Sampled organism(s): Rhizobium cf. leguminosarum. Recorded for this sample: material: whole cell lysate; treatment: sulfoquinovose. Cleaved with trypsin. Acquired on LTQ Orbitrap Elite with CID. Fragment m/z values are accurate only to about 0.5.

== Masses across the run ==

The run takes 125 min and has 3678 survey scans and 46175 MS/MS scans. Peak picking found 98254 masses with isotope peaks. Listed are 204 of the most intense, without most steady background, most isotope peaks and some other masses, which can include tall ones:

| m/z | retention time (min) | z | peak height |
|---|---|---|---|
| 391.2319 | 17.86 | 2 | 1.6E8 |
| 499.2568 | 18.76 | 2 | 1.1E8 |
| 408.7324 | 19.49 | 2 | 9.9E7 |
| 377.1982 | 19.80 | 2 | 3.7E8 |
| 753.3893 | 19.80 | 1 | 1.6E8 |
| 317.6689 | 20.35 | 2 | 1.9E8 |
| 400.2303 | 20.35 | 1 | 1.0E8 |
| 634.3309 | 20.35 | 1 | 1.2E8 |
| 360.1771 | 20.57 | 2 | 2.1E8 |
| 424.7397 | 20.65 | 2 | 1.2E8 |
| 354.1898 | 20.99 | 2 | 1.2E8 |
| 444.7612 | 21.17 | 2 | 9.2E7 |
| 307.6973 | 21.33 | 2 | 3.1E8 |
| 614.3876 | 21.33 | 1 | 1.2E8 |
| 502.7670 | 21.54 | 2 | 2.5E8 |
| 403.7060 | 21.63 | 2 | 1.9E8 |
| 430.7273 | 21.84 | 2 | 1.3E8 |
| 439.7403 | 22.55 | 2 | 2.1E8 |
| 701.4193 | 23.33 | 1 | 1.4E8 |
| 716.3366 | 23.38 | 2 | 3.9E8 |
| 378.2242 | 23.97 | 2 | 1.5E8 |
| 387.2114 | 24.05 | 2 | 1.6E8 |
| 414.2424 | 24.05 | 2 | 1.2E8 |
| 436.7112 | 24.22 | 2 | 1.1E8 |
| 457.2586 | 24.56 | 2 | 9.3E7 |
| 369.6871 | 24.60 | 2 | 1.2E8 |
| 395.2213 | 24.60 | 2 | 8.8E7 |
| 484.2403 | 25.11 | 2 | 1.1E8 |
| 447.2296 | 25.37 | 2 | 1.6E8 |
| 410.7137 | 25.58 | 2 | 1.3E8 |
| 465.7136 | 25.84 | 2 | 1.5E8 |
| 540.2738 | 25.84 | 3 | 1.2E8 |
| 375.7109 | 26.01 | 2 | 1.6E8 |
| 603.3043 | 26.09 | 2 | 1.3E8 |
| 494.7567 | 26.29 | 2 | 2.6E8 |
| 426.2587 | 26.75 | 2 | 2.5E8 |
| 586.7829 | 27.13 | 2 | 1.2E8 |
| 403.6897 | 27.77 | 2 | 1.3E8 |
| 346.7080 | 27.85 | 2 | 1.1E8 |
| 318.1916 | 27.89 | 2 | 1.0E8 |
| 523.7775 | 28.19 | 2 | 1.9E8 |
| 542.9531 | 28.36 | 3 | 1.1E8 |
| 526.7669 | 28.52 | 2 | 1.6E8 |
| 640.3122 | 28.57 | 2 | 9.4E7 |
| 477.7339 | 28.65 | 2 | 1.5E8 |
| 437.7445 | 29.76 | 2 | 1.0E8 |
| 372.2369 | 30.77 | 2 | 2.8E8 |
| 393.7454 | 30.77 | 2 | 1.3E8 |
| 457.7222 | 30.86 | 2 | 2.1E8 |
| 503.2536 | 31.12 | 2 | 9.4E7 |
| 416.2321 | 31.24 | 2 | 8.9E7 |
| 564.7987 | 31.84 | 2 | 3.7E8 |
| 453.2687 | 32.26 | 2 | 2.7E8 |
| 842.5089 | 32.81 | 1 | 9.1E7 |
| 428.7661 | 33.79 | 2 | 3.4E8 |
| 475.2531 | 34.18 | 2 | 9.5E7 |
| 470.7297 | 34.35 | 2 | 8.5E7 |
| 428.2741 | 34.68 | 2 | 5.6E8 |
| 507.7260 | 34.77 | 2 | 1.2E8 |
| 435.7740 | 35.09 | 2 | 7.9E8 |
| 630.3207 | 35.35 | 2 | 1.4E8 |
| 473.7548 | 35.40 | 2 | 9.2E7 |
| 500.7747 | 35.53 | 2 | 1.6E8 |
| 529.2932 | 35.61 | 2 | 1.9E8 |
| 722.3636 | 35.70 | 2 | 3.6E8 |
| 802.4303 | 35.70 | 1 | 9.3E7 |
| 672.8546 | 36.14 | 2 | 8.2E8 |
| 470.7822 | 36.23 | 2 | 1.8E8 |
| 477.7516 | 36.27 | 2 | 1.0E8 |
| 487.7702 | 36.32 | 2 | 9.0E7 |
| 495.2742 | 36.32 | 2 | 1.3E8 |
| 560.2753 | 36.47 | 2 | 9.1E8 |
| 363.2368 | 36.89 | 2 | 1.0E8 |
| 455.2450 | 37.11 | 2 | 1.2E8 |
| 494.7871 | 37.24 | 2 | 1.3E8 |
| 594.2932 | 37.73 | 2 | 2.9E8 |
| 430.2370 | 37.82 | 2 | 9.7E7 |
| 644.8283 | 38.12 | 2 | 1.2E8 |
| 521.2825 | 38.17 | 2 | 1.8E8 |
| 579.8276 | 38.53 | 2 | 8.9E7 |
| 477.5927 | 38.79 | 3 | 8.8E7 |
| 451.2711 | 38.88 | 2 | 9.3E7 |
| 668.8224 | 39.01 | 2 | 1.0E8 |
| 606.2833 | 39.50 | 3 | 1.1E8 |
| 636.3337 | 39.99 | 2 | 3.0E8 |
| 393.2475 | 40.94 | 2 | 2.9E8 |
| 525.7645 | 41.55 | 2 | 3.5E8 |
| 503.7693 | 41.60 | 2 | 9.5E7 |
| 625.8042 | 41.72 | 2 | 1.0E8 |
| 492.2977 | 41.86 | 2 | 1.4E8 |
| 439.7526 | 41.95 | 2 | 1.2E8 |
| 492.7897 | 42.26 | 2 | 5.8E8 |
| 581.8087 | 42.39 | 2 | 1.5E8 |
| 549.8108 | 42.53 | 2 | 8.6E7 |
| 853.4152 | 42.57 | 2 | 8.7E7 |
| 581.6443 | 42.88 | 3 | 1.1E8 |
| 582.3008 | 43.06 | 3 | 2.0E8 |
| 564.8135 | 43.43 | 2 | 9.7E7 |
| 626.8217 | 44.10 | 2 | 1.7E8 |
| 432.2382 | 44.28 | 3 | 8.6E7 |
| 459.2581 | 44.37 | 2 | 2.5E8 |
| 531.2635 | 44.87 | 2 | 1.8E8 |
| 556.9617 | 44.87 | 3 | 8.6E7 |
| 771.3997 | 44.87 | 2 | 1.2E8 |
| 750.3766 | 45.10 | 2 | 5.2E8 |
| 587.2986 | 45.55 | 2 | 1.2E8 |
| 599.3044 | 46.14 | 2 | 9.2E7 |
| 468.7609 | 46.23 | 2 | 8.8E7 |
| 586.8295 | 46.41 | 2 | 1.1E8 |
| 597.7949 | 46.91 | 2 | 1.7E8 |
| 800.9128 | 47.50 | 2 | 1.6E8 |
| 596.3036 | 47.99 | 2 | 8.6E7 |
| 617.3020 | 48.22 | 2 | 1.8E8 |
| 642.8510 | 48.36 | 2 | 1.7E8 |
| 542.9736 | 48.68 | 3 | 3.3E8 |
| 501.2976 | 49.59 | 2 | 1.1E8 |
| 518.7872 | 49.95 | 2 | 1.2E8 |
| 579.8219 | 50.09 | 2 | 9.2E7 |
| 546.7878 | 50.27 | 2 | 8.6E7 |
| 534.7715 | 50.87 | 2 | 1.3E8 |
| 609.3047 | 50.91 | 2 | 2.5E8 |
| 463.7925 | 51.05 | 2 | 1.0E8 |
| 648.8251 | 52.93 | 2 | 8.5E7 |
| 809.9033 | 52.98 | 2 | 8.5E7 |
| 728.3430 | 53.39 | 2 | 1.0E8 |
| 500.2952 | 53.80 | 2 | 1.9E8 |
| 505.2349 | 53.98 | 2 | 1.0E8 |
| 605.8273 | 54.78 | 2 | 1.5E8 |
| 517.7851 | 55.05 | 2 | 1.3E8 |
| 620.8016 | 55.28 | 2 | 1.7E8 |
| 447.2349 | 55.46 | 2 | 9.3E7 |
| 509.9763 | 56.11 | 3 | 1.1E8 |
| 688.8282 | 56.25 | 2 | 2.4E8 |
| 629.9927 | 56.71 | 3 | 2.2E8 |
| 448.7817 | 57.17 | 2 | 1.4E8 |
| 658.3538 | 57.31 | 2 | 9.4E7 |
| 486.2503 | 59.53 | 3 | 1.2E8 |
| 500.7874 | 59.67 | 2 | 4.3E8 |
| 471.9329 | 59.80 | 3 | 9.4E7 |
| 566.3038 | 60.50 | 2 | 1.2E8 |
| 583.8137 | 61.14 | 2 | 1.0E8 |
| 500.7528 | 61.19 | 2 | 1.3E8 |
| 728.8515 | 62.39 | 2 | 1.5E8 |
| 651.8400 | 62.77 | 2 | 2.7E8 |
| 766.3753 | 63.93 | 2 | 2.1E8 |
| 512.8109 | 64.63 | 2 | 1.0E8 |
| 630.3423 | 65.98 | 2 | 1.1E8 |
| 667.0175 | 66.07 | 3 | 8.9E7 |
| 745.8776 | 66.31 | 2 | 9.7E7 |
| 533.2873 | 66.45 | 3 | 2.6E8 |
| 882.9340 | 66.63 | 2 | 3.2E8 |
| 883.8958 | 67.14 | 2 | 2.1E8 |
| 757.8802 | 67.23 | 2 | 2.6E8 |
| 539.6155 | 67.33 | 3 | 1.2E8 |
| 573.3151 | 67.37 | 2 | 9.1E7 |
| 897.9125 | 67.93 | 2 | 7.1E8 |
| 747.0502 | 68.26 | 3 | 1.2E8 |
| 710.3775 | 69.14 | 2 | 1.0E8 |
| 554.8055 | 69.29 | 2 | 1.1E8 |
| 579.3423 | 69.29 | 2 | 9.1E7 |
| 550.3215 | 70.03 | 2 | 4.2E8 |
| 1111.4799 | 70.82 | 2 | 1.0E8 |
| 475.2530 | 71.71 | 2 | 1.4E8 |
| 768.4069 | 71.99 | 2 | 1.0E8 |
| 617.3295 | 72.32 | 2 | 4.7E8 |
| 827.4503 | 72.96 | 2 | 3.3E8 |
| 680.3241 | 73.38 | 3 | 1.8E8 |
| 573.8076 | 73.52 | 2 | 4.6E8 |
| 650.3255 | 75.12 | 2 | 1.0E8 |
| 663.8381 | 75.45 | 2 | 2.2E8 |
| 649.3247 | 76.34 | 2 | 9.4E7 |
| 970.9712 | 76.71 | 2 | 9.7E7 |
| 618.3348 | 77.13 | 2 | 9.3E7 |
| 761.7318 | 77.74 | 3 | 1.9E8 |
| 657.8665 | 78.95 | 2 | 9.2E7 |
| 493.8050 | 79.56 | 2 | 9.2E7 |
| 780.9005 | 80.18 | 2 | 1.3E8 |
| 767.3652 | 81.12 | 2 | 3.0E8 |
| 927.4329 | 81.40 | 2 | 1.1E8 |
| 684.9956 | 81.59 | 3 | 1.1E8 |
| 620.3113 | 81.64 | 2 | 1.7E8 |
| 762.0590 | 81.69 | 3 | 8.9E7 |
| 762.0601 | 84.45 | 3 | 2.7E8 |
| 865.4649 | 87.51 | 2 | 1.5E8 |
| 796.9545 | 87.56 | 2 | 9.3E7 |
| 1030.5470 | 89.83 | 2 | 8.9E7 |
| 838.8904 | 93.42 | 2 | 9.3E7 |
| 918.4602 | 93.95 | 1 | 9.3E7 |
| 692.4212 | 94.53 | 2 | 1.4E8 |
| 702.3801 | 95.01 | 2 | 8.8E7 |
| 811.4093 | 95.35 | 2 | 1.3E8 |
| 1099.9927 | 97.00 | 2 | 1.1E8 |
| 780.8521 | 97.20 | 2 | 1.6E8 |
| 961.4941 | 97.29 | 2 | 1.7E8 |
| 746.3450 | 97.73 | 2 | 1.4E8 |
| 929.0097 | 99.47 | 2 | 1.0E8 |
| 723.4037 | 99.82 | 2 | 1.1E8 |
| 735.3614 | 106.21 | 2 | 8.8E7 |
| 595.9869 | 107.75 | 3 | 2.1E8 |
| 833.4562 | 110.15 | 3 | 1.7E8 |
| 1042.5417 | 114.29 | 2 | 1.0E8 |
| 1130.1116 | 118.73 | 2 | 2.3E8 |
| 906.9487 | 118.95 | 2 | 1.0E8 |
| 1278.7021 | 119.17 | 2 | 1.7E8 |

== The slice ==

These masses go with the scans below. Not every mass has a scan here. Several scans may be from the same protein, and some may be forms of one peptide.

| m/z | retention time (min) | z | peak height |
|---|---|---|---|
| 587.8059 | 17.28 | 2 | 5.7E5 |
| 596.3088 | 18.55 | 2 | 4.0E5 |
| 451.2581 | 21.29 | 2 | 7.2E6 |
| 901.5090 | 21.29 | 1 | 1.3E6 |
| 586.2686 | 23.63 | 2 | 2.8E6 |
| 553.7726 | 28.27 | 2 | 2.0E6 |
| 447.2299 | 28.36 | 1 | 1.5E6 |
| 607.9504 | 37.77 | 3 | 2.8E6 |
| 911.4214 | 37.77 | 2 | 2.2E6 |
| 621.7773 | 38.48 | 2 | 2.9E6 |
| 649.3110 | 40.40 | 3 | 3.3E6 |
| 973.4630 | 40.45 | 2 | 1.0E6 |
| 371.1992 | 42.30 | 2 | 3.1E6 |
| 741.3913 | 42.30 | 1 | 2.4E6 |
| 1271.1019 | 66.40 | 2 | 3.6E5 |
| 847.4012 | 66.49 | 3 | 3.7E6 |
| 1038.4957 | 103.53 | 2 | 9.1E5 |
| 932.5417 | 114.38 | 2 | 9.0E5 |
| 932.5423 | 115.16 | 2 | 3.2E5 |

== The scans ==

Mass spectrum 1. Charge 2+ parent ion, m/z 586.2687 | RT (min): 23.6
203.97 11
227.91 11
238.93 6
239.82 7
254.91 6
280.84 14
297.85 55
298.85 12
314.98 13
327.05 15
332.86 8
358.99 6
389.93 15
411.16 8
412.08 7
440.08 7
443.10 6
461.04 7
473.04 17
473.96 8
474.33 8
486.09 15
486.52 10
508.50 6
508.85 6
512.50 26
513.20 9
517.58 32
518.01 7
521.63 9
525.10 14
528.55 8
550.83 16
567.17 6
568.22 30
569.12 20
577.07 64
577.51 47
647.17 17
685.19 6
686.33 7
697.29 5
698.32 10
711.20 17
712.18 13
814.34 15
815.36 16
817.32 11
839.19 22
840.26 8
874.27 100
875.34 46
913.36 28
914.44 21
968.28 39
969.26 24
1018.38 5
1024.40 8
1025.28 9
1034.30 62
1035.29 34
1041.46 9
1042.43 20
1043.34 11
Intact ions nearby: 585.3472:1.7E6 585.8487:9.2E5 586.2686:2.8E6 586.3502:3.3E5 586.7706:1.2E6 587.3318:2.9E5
Possible peptides:
- HC[+57.0215]GGLWQEGK [confident]
Source protein: Simple sugar transport system substrate-binding protein (FHS25_005925, A0ABR6GGP6, Rhizobium laguerreae)
Peak identities: 203.97 y2 | 297.85 b2 | 314.98 y3-H2O or y5-H2O^2+ | 327.05 a3 | 443.10 y4-H2O | 461.04 y4 | 513.20 b9^2+ | 517.58 y9^2+ | 525.10 b5 | 577.07 prec-H2O^2+ | 647.17 y5 | 711.20 b6 | 817.32 y7 | 839.19 b7 | 840.26 b7 M+1 | 874.27 y8 | 875.34 y8 M+1 | 968.28 b8 | 969.26 b8 M+1 | 1025.28 b9 | 1034.30 y9 | 1035.29 y9 M+1

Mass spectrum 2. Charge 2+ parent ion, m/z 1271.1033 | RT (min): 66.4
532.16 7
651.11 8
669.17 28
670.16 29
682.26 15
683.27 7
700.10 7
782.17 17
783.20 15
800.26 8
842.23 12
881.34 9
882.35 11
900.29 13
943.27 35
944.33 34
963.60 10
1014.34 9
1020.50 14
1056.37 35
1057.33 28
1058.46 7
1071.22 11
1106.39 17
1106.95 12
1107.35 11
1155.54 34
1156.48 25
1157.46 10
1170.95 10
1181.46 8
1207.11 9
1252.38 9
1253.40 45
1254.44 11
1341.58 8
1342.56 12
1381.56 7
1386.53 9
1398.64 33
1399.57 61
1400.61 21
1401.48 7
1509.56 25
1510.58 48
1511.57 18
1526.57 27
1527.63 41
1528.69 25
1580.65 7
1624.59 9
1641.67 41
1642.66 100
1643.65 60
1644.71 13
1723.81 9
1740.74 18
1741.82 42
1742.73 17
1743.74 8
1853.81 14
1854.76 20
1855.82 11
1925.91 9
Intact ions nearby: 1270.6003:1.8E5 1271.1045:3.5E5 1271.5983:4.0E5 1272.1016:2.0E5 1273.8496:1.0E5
Possible peptides:
- EAEATNALVDQ[+0.9840]GADVITC[+57.0215]HVDSPK [fairly confident]
Source protein: Simple sugar transport system substrate-binding protein (FHS25_005925, A0ABR6GGP6, Rhizobium laguerreae)
Peak identities: 669.17 b7-H2O | 670.16 b7-NH3 | 682.26 y6 | 683.27 y6 M+1 | 700.10 y13^2+ | 782.17 b8-H2O | 800.26 b8 | 842.23 y7 | 881.34 b9-H2O | 882.35 b9-NH3 | 943.27 y8 | 963.60 y18^2+ | 1014.34 b10 | 1020.50 y19^2+ | 1056.37 y9 | 1057.33 y9 M+1 | 1071.22 y20^2+ | 1106.95 y21^2+ | 1155.54 y10 | 1156.48 y10 M+1 | 1170.95 y22^2+ | 1253.40 b13-H2O | 1341.58 y12 | 1381.56 y13-NH3 | 1386.53 b14 | 1398.64 y13 | 1509.56 y14-H2O | 1510.58 y14-NH3 | 1511.57 y14-NH3 M+1 | 1527.63 y14 | 1528.69 y14 M+1 | 1580.65 b16-H2O | 1624.59 y15-H2O | 1642.66 y15 | 1643.65 y15 M+1 | 1723.81 y16-H2O | 1741.82 y16 | 1742.73 y16 M+1 | 1854.76 y17 | 1855.82 y17 M+1 | 1925.91 y18

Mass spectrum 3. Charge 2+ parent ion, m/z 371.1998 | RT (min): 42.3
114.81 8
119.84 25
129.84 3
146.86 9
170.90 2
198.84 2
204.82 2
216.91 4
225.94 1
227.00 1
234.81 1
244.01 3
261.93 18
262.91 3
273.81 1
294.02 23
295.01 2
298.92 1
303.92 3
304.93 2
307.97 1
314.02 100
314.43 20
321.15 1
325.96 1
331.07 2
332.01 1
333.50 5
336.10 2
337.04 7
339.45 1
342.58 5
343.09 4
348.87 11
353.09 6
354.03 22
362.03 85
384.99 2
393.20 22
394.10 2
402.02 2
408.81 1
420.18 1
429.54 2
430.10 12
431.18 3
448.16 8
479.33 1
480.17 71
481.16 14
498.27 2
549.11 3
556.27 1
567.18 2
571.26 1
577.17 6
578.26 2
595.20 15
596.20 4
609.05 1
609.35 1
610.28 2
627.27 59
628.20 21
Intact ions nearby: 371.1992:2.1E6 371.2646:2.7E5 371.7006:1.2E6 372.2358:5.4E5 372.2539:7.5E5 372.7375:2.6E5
Possible peptides:
- GGFSVFK [confident]
Source protein: Simple sugar transport system substrate-binding protein (FHS25_005925, A0ABR6GGP6, Rhizobium laguerreae)
Peak identities: 114.81 b2 | 119.84 immonium F | 146.86 y1 | 244.01 b3-H2O | 261.93 b3 | 294.02 y2 | 314.02 y5^2+ | 342.58 y6^2+ | 348.87 b4 | 362.03 prec-H2O^2+ | 393.20 y3 | 394.10 y3 M+1 | 430.10 b5-H2O | 431.18 b5-H2O M+1 | 448.16 b5 | 480.17 y4 | 481.16 y4 M+1 | 577.17 b6-H2O | 578.26 b6-H2O M+1 | 595.20 b6 | 596.20 b6 M+1 | 627.27 y5 | 628.20 y5 M+1

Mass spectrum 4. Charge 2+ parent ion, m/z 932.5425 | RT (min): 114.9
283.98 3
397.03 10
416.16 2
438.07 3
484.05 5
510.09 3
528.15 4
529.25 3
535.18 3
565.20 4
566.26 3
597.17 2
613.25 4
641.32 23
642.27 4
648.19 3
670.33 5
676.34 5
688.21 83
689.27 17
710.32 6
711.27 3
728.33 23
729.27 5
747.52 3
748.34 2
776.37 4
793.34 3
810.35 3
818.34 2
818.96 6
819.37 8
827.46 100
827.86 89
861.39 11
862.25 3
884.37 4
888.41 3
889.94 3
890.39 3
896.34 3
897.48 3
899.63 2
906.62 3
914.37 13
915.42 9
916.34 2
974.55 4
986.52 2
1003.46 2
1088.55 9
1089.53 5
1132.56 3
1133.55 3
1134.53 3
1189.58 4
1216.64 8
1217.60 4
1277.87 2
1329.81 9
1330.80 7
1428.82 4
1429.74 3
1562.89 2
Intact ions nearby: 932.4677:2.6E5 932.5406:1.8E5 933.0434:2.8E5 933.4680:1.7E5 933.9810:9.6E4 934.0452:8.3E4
Possible peptides:
- PIPQVLQNINAFLLGAR [confident]
Source protein: Simple sugar transport system substrate-binding protein (FHS25_005925, A0ABR6GGP6, Rhizobium laguerreae)
Peak identities: 416.16 y4 | 529.25 y5 | 535.18 b5 | 676.34 y6 | 747.52 y7 | 776.37 b7 | 827.46 y15^2+ | 861.39 y8 | 862.25 y8 M+1 | 890.39 b8 | 974.55 y9 | 986.52 b9-NH3 | 1003.46 b9 | 1088.55 y10 | 1216.64 y11 | 1217.60 y11 M+1 | 1329.81 y12 | 1330.80 y12 M+1 | 1428.82 y13 | 1429.74 y13 M+1

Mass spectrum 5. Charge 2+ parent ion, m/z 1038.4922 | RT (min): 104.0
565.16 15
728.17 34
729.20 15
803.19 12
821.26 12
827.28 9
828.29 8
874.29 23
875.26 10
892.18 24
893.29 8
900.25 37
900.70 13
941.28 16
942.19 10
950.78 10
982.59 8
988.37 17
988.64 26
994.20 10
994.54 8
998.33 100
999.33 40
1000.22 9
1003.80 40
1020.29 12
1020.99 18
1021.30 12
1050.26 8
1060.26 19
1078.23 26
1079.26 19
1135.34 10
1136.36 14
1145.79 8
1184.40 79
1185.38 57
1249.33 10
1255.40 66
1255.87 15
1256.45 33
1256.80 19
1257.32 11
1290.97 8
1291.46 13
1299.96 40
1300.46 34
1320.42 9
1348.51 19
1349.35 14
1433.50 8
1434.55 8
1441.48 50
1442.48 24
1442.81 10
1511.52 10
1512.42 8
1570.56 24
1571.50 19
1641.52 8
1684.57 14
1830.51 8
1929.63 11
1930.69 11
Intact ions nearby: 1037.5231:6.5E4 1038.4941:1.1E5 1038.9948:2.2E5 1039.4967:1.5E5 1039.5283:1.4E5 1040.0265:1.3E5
Possible peptides:
- YLTGAEWAWGNVYGDFVK [confident]
Source protein: Simple sugar transport system substrate-binding protein (FHS25_005925, A0ABR6GGP6, Rhizobium laguerreae)
Peak identities: 565.16 y5 | 728.17 y6 | 729.20 y6 M+1 | 803.19 b7-H2O | 821.26 b7 | 827.28 y7 | 874.29 b8-H2O | 875.26 b8-H2O M+1 | 892.18 b8 | 893.29 b8 M+1 | 900.25 y16^2+ | 941.28 y8 | 942.19 y8 M+1 | 998.33 y9 | 999.33 y9 M+1 | 1050.26 a9 | 1060.26 b9-H2O | 1078.23 b9 | 1079.26 b9 M+1 | 1135.34 b10 | 1184.40 y10 | 1185.38 y10 M+1 | 1249.33 b11 | 1255.40 y11 | 1320.42 a12 | 1348.51 b12 | 1349.35 b12 M+1 | 1441.48 y12 | 1442.48 y12 M+1 | 1511.52 b13 | 1512.42 b13 M+1 | 1570.56 y13 | 1571.50 y13 M+1 | 1641.52 y14 | 1830.51 b16 | 1929.63 b17 | 1930.69 b17 M+1

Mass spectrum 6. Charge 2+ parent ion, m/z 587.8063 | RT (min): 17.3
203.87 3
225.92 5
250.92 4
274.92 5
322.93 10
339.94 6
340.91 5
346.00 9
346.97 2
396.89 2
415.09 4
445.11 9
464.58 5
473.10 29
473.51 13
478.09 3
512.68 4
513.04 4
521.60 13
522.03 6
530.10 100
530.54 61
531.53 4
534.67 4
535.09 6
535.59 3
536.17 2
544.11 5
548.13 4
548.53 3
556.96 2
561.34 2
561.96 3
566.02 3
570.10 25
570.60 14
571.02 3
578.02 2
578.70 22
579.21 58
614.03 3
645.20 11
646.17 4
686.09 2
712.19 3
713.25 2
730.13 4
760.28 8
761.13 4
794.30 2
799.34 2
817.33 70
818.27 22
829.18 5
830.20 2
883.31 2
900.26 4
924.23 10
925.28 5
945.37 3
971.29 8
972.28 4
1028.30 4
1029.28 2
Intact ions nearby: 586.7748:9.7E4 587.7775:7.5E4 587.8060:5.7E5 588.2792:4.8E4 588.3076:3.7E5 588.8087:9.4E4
Possible peptides:
- DNKGDTVVAAGK [confident]
Source protein: a variant or close relative of Simple sugar transport system substrate-binding protein (FHS25_005925, A0ABR6GGP6, Rhizobium laguerreae)
Peak identities: 322.93 y7^2+ | 339.94 b3-H2O | 346.00 y4 | 415.09 b4 | 445.11 y5 | 473.10 y10^2+ | 513.04 b5-NH3 | 530.10 b5 | 530.54 y11^2+ | 544.11 y6 | 579.21 prec-H2O^2+ | 614.03 b6-NH3 | 645.20 y7 | 646.17 y7 M+1 | 712.19 b7-H2O | 730.13 b7 | 760.28 y8 | 761.13 y8 M+1 | 799.34 y9-H2O | 817.33 y9 | 818.27 y9 M+1 | 829.18 b8 | 830.20 b8 M+1 | 883.31 b9-NH3 | 900.26 b9 | 945.37 y10 | 971.29 b10 | 972.28 b10 M+1 | 1028.30 b11 | 1029.28 b11 M+1

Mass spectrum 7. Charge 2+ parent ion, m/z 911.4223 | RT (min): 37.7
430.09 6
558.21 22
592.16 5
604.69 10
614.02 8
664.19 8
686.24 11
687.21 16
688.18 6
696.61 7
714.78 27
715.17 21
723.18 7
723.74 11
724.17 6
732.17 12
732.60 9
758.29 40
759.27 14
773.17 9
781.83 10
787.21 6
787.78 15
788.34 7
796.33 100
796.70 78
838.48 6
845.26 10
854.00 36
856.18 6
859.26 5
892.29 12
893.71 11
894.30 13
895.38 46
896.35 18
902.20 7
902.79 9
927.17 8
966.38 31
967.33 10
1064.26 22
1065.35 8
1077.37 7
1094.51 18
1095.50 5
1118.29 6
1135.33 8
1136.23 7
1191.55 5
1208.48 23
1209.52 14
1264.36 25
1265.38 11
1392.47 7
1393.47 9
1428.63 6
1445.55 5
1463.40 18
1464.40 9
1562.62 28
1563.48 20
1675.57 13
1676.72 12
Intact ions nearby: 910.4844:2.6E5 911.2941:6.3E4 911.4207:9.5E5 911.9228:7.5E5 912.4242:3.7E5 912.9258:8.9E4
Possible peptides:
- DDYGYNQAHAEGAAVIK [confident]
Source protein: Simple sugar transport system substrate-binding protein (FHS25_005925, A0ABR6GGP6, Rhizobium laguerreae)
Peak identities: 430.09 y4 | 558.21 y6 | 604.69 y12^2+ | 614.02 b5 | 686.24 y13^2+ | 687.21 y7 | 688.18 y7 M+1 | 696.61 b13^2+ | 714.78 y14^2+ | 732.17 b14^2+ | 758.29 y8 | 759.27 y8 M+1 | 781.83 b15^2+ | 787.21 y15-H2O^2+ | 796.33 y15^2+ | 854.00 y16^2+ | 856.18 b7 | 895.38 y9 | 896.35 y9 M+1 | 902.20 prec-H2O^2+ | 927.17 b8 | 966.38 y10 | 967.33 y10 M+1 | 1064.26 b9 | 1065.35 b9 M+1 | 1077.37 y11-NH3 | 1094.51 y11 | 1095.50 y11 M+1 | 1118.29 b10-NH3 | 1135.33 b10 | 1136.23 b10 M+1 | 1191.55 y12-NH3 | 1208.48 y12 | 1209.52 y12 M+1 | 1264.36 b11 | 1265.38 b11 M+1 | 1392.47 b13 | 1428.63 y14 | 1445.55 b14-H2O | 1463.40 b14 | 1464.40 b14 M+1 | 1562.62 b15 | 1563.48 b15 M+1 | 1675.57 b16 | 1676.72 b16 M+1

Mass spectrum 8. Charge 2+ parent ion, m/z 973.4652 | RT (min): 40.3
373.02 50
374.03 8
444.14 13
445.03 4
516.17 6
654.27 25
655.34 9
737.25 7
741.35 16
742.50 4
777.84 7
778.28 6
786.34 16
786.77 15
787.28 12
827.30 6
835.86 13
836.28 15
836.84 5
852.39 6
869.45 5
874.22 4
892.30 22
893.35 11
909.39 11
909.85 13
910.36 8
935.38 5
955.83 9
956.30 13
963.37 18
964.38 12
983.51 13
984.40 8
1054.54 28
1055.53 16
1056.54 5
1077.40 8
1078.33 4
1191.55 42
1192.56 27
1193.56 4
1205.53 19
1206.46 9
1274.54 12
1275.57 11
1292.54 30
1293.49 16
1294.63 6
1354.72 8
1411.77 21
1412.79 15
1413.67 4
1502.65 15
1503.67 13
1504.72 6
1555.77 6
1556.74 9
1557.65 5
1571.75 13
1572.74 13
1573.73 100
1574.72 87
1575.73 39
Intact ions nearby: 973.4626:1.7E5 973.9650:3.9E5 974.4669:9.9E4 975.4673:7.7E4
Possible peptides:
- GAFVC[+57.0215]GYHANQSPLAPEK [confident]
Source protein: Simple sugar transport system substrate-binding protein (FHS25_005925, A0ABR6GGP6, Rhizobium laguerreae)
Peak identities: 373.02 y3 | 374.03 y3 M+1 | 444.14 y4 | 445.03 y4 M+1 | 654.27 y6 | 655.34 y6 M+1 | 737.25 b7-H2O | 741.35 y7 | 742.50 y7 M+1 | 786.34 y14^2+ | 835.86 y15^2+ or b16^2+ | 852.39 y8-NH3 | 869.45 y8 | 874.22 b8-H2O | 892.30 b8 | 893.35 b8 M+1 | 909.39 y16^2+ | 935.38 a9 | 963.37 b9 | 983.51 y9 | 984.40 y9 M+1 | 1054.54 y10 | 1055.53 y10 M+1 | 1077.40 b10 | 1078.33 b10 M+1 | 1191.55 y11 | 1192.56 y11 M+1 | 1205.53 b11 | 1206.46 b11 M+1 | 1274.54 b12-H2O | 1275.57 b12-H2O M+1 | 1292.54 b12 | 1293.49 b12 M+1 | 1354.72 y12 | 1411.77 y13 | 1412.79 y13 M+1 | 1502.65 b14 | 1503.67 b14 M+1 | 1555.77 b15-H2O | 1556.74 b15-NH3 | 1557.65 b15-NH3 M+1 | 1571.75 y14 | 1572.74 y14 M+1 | 1573.73 b15 | 1574.72 b15 M+1

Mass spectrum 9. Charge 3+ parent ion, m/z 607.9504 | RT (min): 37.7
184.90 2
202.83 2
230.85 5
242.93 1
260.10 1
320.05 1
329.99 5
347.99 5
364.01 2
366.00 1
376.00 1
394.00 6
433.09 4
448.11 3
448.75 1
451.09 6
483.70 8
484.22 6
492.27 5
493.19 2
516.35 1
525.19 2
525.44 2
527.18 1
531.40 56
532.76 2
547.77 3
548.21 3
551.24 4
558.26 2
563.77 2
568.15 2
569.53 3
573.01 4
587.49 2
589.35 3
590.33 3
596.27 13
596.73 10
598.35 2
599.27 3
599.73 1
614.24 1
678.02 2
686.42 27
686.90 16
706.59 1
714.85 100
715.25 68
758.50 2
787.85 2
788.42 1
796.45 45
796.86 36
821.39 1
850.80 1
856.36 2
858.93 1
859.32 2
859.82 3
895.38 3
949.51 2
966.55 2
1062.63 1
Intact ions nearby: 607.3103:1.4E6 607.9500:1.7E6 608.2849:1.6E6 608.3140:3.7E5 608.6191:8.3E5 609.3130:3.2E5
Same neutral mass as scan 7, in a different charge state and at about the same time. Shared peaks include that scan's y6, y9, y10, y13^2+, y14^2+ and y15^2+.
Possible peptides:
- DDYGYNQAHAEGAAVIK [confident]
Source protein: Simple sugar transport system substrate-binding protein (FHS25_005925, A0ABR6GGP6, Rhizobium laguerreae)
Peak identities: 230.85 b2 | 394.00 b3 | 433.09 b4-H2O | 448.11 y9^2+ | 451.09 b4 | 483.70 y10^2+ | 531.40 y15^3+ | 532.76 b9^2+ | 547.77 y11^2+ | 558.26 y6 | 596.73 y12-NH3^2+ | 686.42 y13^2+ | 714.85 y14^2+ | 796.45 y15^2+ | 895.38 y9 | 966.55 y10

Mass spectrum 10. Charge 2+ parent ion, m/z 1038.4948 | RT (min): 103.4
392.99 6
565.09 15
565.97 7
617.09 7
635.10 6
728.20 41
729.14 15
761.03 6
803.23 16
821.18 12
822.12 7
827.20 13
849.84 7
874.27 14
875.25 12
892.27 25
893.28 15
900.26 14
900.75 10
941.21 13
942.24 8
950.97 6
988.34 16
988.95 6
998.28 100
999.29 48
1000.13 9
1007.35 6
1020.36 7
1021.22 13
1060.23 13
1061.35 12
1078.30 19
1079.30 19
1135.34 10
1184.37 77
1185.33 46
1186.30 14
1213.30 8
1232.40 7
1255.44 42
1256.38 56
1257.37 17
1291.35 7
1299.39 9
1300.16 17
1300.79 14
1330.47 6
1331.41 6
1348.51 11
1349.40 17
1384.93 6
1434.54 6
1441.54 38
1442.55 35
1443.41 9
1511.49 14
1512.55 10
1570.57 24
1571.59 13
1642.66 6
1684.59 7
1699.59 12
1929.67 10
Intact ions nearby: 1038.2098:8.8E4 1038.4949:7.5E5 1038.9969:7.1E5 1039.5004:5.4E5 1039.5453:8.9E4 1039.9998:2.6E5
The same precursor as scan 5. Shared peaks include scan 5's y7, y8, y9, y10, y11, y12, y13 and y16^2+.
Possible peptides:
- YLTGAEWAWGNVYGDFVK [confident]
Source protein: Simple sugar transport system substrate-binding protein (FHS25_005925, A0ABR6GGP6, Rhizobium laguerreae)
Peak identities: 392.99 y3 | 565.09 y5 | 565.97 y5 M+1 | 617.09 b6-H2O | 635.10 b6 | 728.20 y6 | 729.14 y6 M+1 | 803.23 b7-H2O | 821.18 b7 | 822.12 b7 M+1 | 827.20 y7 | 849.84 y15^2+ | 874.27 b8-H2O | 892.27 b8 | 893.28 b8 M+1 | 900.26 y16^2+ | 941.21 y8 | 942.24 y8 M+1 | 998.28 y9 | 999.29 y9 M+1 | 1060.23 b9-H2O | 1078.30 b9 | 1135.34 b10 | 1184.37 y10 | 1185.33 y10 M+1 | 1232.40 b11-NH3 | 1255.44 y11 | 1330.47 b12-H2O | 1331.41 b12-NH3 | 1348.51 b12 | 1441.54 y12 | 1442.55 y12 M+1 | 1511.49 b13 | 1512.55 b13 M+1 | 1570.57 y13 | 1571.59 y13 M+1 | 1929.67 b17

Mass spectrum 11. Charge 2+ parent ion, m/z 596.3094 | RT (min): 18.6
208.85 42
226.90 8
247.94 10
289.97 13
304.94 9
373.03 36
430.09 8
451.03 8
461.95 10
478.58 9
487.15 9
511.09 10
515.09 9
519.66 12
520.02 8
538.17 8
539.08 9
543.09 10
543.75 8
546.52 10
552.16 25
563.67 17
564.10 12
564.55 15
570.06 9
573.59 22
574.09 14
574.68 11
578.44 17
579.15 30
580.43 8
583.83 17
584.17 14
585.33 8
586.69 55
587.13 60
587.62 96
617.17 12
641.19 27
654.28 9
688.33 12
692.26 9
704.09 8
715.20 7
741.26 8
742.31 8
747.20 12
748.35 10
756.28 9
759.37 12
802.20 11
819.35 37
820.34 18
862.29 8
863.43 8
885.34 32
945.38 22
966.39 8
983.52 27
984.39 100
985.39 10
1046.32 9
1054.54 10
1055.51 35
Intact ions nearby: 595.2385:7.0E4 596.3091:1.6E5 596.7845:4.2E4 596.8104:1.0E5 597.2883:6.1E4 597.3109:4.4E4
Relative to scan 8, this peptide measures about 754.31 Da lighter. Shared peaks include that scan's y3, y6, y7, y9 and y10. Shifted by that mass: that scan's b9 to 208.85 (b2 here), b11 to 451.03 (b4 here), b12 to 538.17 (b5 here), b15 to 819.35 (b8 here).
Possible peptides:
- HANQSPLAPEK [confident]
Source protein: Simple sugar transport system substrate-binding protein (FHS25_005925, A0ABR6GGP6, Rhizobium laguerreae)
Peak identities: 208.85 b2 | 304.94 b3-H2O | 373.03 y3 | 451.03 b4 | 520.02 b5-H2O | 538.17 b5 | 587.62 prec-H2O^2+ | 617.17 b6-H2O | 654.28 y6 | 741.26 y7 | 802.20 b8-NH3 | 819.35 b8 | 820.34 b8 M+1 | 966.39 y9-NH3 | 983.52 y9 | 1054.54 y10

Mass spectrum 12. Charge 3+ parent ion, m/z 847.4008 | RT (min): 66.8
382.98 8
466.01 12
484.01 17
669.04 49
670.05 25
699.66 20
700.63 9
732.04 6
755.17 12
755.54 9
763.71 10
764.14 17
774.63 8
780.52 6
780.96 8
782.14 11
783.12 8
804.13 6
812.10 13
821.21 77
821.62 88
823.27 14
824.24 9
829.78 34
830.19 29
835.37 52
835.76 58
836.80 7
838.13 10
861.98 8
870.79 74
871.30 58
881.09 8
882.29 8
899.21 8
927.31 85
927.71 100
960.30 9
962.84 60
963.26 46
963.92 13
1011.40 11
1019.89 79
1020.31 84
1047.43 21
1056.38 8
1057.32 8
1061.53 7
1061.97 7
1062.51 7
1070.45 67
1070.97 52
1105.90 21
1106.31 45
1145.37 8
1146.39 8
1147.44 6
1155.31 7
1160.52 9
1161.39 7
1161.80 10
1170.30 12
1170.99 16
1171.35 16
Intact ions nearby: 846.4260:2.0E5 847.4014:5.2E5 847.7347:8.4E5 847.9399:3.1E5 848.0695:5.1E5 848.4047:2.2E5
Against scan 2, the neutral mass is about 1.01 Da lighter. The peaks in common include scan 2's y9, y13^2+, y19^2+ and y22^2+.
Possible peptides:
- EAEATNALVDQGADVITC[+57.0215]HVDSPK [confident]
Source protein: Simple sugar transport system substrate-binding protein (FHS25_005925, A0ABR6GGP6, Rhizobium laguerreae)
Peak identities: 699.66 y13^2+ | 764.14 y14^2+ | 780.96 y22^3+ | 821.62 y15^2+ | 861.98 y16-H2O^2+ | 870.79 y16^2+ | 927.71 y17^2+ | 962.84 y18^2+ | 1020.31 y19^2+ | 1056.38 y9 | 1061.53 y20-H2O^2+ | 1070.45 y20^2+ | 1106.31 y21^2+ | 1161.80 y22-H2O^2+ | 1170.99 y22^2+

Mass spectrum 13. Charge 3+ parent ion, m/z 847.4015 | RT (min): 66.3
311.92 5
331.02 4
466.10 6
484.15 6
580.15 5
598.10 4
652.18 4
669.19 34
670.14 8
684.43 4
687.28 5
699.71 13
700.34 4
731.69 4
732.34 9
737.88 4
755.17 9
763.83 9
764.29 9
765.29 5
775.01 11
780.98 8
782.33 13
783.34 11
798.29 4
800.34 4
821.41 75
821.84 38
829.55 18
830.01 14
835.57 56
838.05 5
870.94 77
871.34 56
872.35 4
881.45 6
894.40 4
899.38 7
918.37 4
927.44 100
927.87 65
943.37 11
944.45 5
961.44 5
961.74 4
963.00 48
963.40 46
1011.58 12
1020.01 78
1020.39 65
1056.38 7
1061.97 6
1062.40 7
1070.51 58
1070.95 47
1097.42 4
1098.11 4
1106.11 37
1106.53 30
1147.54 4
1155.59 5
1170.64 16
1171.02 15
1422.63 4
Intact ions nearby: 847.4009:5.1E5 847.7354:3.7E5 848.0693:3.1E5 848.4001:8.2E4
The same precursor as scan 12 and at about the same time. The peaks in common include that scan's y15^2+, y16^2+, y17^2+, y18^2+, y19^2+, y20^2+, y21^2+ and y22^2+.
Possible peptides:
- EAEATNALVDQGADVITC[+57.0215]HVDSPK [confident]
Source protein: Simple sugar transport system substrate-binding protein (FHS25_005925, A0ABR6GGP6, Rhizobium laguerreae)
Peak identities: 331.02 y3 | 484.15 b5-H2O | 669.19 b7-H2O | 670.14 b7-H2O M+1 | 684.43 b14-H2O^2+ | 687.28 b7 | 699.71 y13^2+ | 737.88 y21^3+ | 755.17 y14-H2O^2+ or y14-NH3^2+ | 763.83 y14^2+ | 782.33 b8-H2O | 800.34 b8 | 821.41 y15^2+ | 870.94 y16^2+ | 881.45 b9-H2O | 899.38 b9 | 927.44 y17^2+ | 943.37 y8 | 944.45 y8 M+1 | 963.00 y18^2+ | 1020.01 y19^2+ | 1056.38 y9 | 1070.51 y20^2+ | 1106.11 y21^2+ | 1155.59 y10 | 1170.64 y22^2+

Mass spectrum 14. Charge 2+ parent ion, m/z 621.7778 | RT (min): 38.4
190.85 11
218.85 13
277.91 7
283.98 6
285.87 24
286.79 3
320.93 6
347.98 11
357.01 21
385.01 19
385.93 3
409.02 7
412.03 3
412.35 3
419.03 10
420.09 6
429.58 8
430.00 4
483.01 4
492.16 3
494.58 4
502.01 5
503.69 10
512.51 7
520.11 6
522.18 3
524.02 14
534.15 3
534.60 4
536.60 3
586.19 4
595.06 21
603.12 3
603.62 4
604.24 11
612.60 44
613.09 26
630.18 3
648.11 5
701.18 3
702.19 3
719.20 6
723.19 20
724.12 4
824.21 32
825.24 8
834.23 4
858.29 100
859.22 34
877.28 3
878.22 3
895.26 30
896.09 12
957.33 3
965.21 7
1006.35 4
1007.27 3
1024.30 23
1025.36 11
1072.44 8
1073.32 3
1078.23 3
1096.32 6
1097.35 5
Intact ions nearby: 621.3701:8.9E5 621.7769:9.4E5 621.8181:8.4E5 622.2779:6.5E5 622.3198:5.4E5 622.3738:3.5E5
Possible peptides:
- AFEATQADMMK [confident]
Source protein: Simple sugar transport system substrate-binding protein (FHS25_005925, A0ABR6GGP6, Rhizobium laguerreae)
Peak identities: 190.85 a2 | 218.85 b2 | 277.91 y2 | 347.98 b3 | 409.02 y3 | 419.03 b4 | 502.01 b5-H2O | 503.69 y9-H2O^2+ | 520.11 b5 | 524.02 y4 | 586.19 y10^2+ | 595.06 y5 | 612.60 prec-H2O^2+ | 630.18 b6-H2O | 648.11 b6 | 701.18 b7-H2O | 719.20 b7 | 723.19 y6 | 724.12 y6 M+1 | 824.21 y7 | 825.24 y7 M+1 | 834.23 b8 | 877.28 y8-H2O | 878.22 y8-NH3 | 895.26 y8 | 896.09 y8 M+1 | 965.21 b9 | 1006.35 y9-H2O | 1024.30 y9 | 1025.36 y9 M+1 | 1078.23 b10-H2O | 1096.32 b10 | 1097.35 b10 M+1

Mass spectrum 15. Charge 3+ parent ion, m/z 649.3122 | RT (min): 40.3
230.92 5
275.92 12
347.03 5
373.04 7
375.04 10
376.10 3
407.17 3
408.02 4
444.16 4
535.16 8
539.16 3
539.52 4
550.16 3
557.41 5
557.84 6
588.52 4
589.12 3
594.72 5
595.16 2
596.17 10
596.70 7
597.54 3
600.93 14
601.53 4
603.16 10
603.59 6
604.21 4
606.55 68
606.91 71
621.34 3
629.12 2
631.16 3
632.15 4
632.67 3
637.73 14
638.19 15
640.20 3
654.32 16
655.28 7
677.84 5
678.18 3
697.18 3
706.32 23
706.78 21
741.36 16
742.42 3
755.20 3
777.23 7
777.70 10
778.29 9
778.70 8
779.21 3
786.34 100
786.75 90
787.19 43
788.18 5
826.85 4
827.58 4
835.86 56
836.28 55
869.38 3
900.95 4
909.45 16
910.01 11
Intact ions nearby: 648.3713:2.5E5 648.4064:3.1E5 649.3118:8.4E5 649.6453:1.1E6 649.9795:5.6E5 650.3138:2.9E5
Same neutral mass as scan 8, in a different charge state and at about the same time. Recurring here: scan 8's y3, y4, y6, y7, y8, y14^2+ and y16^2+.
Possible peptides:
- GAFVC[+57.0215]GYHANQSPLAPEK [confident]
Source protein: Simple sugar transport system substrate-binding protein (FHS25_005925, A0ABR6GGP6, Rhizobium laguerreae)
Peak identities: 275.92 y2 or b3 | 373.04 y3 | 375.04 b4 | 376.10 b4 M+1 | 444.16 y4 | 535.16 b5 | 596.17 y11^2+ | 603.16 b11^2+ | 606.91 y16^3+ | 637.73 b12-H2O^2+ | 654.32 y6 | 655.28 y6 M+1 | 677.84 y12^2+ | 706.32 y13^2+ | 741.36 y7 | 742.42 y7 M+1 | 755.20 b7 | 786.34 y14^2+ | 835.86 y15^2+ or b16^2+ | 869.38 y8 | 909.45 y16^2+

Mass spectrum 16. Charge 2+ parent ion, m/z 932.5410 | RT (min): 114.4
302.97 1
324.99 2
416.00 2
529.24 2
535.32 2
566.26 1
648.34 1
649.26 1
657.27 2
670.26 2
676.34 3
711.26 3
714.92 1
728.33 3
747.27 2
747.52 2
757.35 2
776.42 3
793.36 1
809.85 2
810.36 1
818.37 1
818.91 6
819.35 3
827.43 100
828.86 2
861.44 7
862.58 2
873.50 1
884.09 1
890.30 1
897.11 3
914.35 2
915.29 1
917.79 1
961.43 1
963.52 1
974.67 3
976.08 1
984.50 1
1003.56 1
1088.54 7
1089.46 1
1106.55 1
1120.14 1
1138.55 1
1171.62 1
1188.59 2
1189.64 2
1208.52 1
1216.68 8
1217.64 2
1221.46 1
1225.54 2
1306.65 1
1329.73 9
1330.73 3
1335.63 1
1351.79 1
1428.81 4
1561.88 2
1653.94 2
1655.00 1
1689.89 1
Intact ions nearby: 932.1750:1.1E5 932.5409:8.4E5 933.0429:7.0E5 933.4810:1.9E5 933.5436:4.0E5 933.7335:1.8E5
The same precursor as scan 4. Recurring here: that scan's y6, y8, y9, y10, y11, y12, y13 and y15^2+.
Possible peptides:
- PIPQVLQNINAFLLGAR [confident]
Source protein: Simple sugar transport system substrate-binding protein (FHS25_005925, A0ABR6GGP6, Rhizobium laguerreae)
Peak identities: 529.24 y5 | 676.34 y6 | 776.42 b7 | 827.43 y15^2+ | 861.44 y8 | 862.58 y8 M+1 | 974.67 y9 | 1003.56 b9 | 1088.54 y10 | 1089.46 y10 M+1 | 1188.59 b11 | 1189.64 b11 M+1 | 1216.68 y11 | 1217.64 y11 M+1 | 1329.73 y12 | 1330.73 y12 M+1 | 1428.81 y13 | 1561.88 b14

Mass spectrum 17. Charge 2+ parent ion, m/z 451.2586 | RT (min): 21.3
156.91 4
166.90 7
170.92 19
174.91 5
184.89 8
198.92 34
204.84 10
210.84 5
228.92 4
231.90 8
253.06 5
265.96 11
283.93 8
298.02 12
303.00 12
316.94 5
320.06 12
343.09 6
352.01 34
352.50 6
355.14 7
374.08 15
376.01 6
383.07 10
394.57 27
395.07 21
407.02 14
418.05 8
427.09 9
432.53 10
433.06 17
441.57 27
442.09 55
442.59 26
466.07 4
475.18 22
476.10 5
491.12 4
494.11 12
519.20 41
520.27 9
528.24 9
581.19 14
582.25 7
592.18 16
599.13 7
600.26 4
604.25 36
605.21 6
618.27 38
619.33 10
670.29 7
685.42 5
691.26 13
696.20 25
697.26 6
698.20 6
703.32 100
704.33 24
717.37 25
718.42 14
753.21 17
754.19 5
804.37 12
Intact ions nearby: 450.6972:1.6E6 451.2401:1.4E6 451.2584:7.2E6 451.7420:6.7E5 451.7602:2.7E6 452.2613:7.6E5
Possible peptides:
- VVVETAAGR [confident]
Source protein: Simple sugar transport system substrate-binding protein (FHS25_005925, A0ABR6GGP6, Rhizobium laguerreae)
Peak identities: 174.91 y1 | 198.92 b2 | 298.02 b3 | 303.00 y3 or y6^2+ | 352.01 y7^2+ | 374.08 y4 | 427.09 b4 | 442.09 prec-H2O^2+ | 475.18 y5 | 476.10 y5 M+1 | 528.24 b5 | 581.19 b6-H2O | 599.13 b6 | 604.25 y6 | 605.21 y6 M+1 | 670.29 b7 | 703.32 y7 | 704.33 y7 M+1

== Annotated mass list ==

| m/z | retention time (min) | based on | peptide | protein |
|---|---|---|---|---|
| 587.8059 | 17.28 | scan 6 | DNKGDTVVAAGK | a variant or close relative of Simple sugar transport system substrate-binding protein (A0ABR6GGP6) |
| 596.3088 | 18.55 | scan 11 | HANQSPLAPEK | Simple sugar transport system substrate-binding protein (A0ABR6GGP6) |
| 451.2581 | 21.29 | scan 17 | VVVETAAGR | Simple sugar transport system substrate-binding protein (A0ABR6GGP6) |
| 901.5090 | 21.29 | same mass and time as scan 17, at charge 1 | VVVETAAGR | Simple sugar transport system substrate-binding protein (A0ABR6GGP6) |
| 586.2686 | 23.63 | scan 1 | HC[+57.0215]GGLWQEGK | Simple sugar transport system substrate-binding protein (A0ABR6GGP6) |
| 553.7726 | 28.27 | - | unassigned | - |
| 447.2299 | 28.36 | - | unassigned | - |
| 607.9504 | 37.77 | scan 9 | DDYGYNQAHAEGAAVIK | Simple sugar transport system substrate-binding protein (A0ABR6GGP6) |
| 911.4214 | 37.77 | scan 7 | DDYGYNQAHAEGAAVIK | Simple sugar transport system substrate-binding protein (A0ABR6GGP6) |
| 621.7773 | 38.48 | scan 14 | AFEATQADMMK | Simple sugar transport system substrate-binding protein (A0ABR6GGP6) |
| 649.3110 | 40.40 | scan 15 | GAFVC[+57.0215]GYHANQSPLAPEK | Simple sugar transport system substrate-binding protein (A0ABR6GGP6) |
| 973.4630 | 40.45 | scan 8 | GAFVC[+57.0215]GYHANQSPLAPEK | Simple sugar transport system substrate-binding protein (A0ABR6GGP6) |
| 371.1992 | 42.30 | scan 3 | GGFSVFK | Simple sugar transport system substrate-binding protein (A0ABR6GGP6) |
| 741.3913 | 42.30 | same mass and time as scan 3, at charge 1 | GGFSVFK | Simple sugar transport system substrate-binding protein (A0ABR6GGP6) |
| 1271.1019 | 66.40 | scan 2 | EAEATNALVDQ[+0.9840]GADVITC[+57.0215]HVDSPK | Simple sugar transport system substrate-binding protein (A0ABR6GGP6) |
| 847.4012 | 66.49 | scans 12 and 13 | EAEATNALVDQGADVITC[+57.0215]HVDSPK | Simple sugar transport system substrate-binding protein (A0ABR6GGP6) |
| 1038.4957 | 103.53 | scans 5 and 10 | YLTGAEWAWGNVYGDFVK | Simple sugar transport system substrate-binding protein (A0ABR6GGP6) |
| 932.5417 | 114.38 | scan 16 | PIPQVLQNINAFLLGAR | Simple sugar transport system substrate-binding protein (A0ABR6GGP6) |
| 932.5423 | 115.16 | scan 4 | PIPQVLQNINAFLLGAR | Simple sugar transport system substrate-binding protein (A0ABR6GGP6) |

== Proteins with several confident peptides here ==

- Scans 1, 2, 3, 4, 5, 6, 7, 8, 9, 10, 11, 12, 13, 14, 15, 16 and 17: 11 peptides of Simple sugar transport system substrate-binding protein (FHS25_005925, A0ABR6GGP6, Rhizobium laguerreae) or of its close relatives.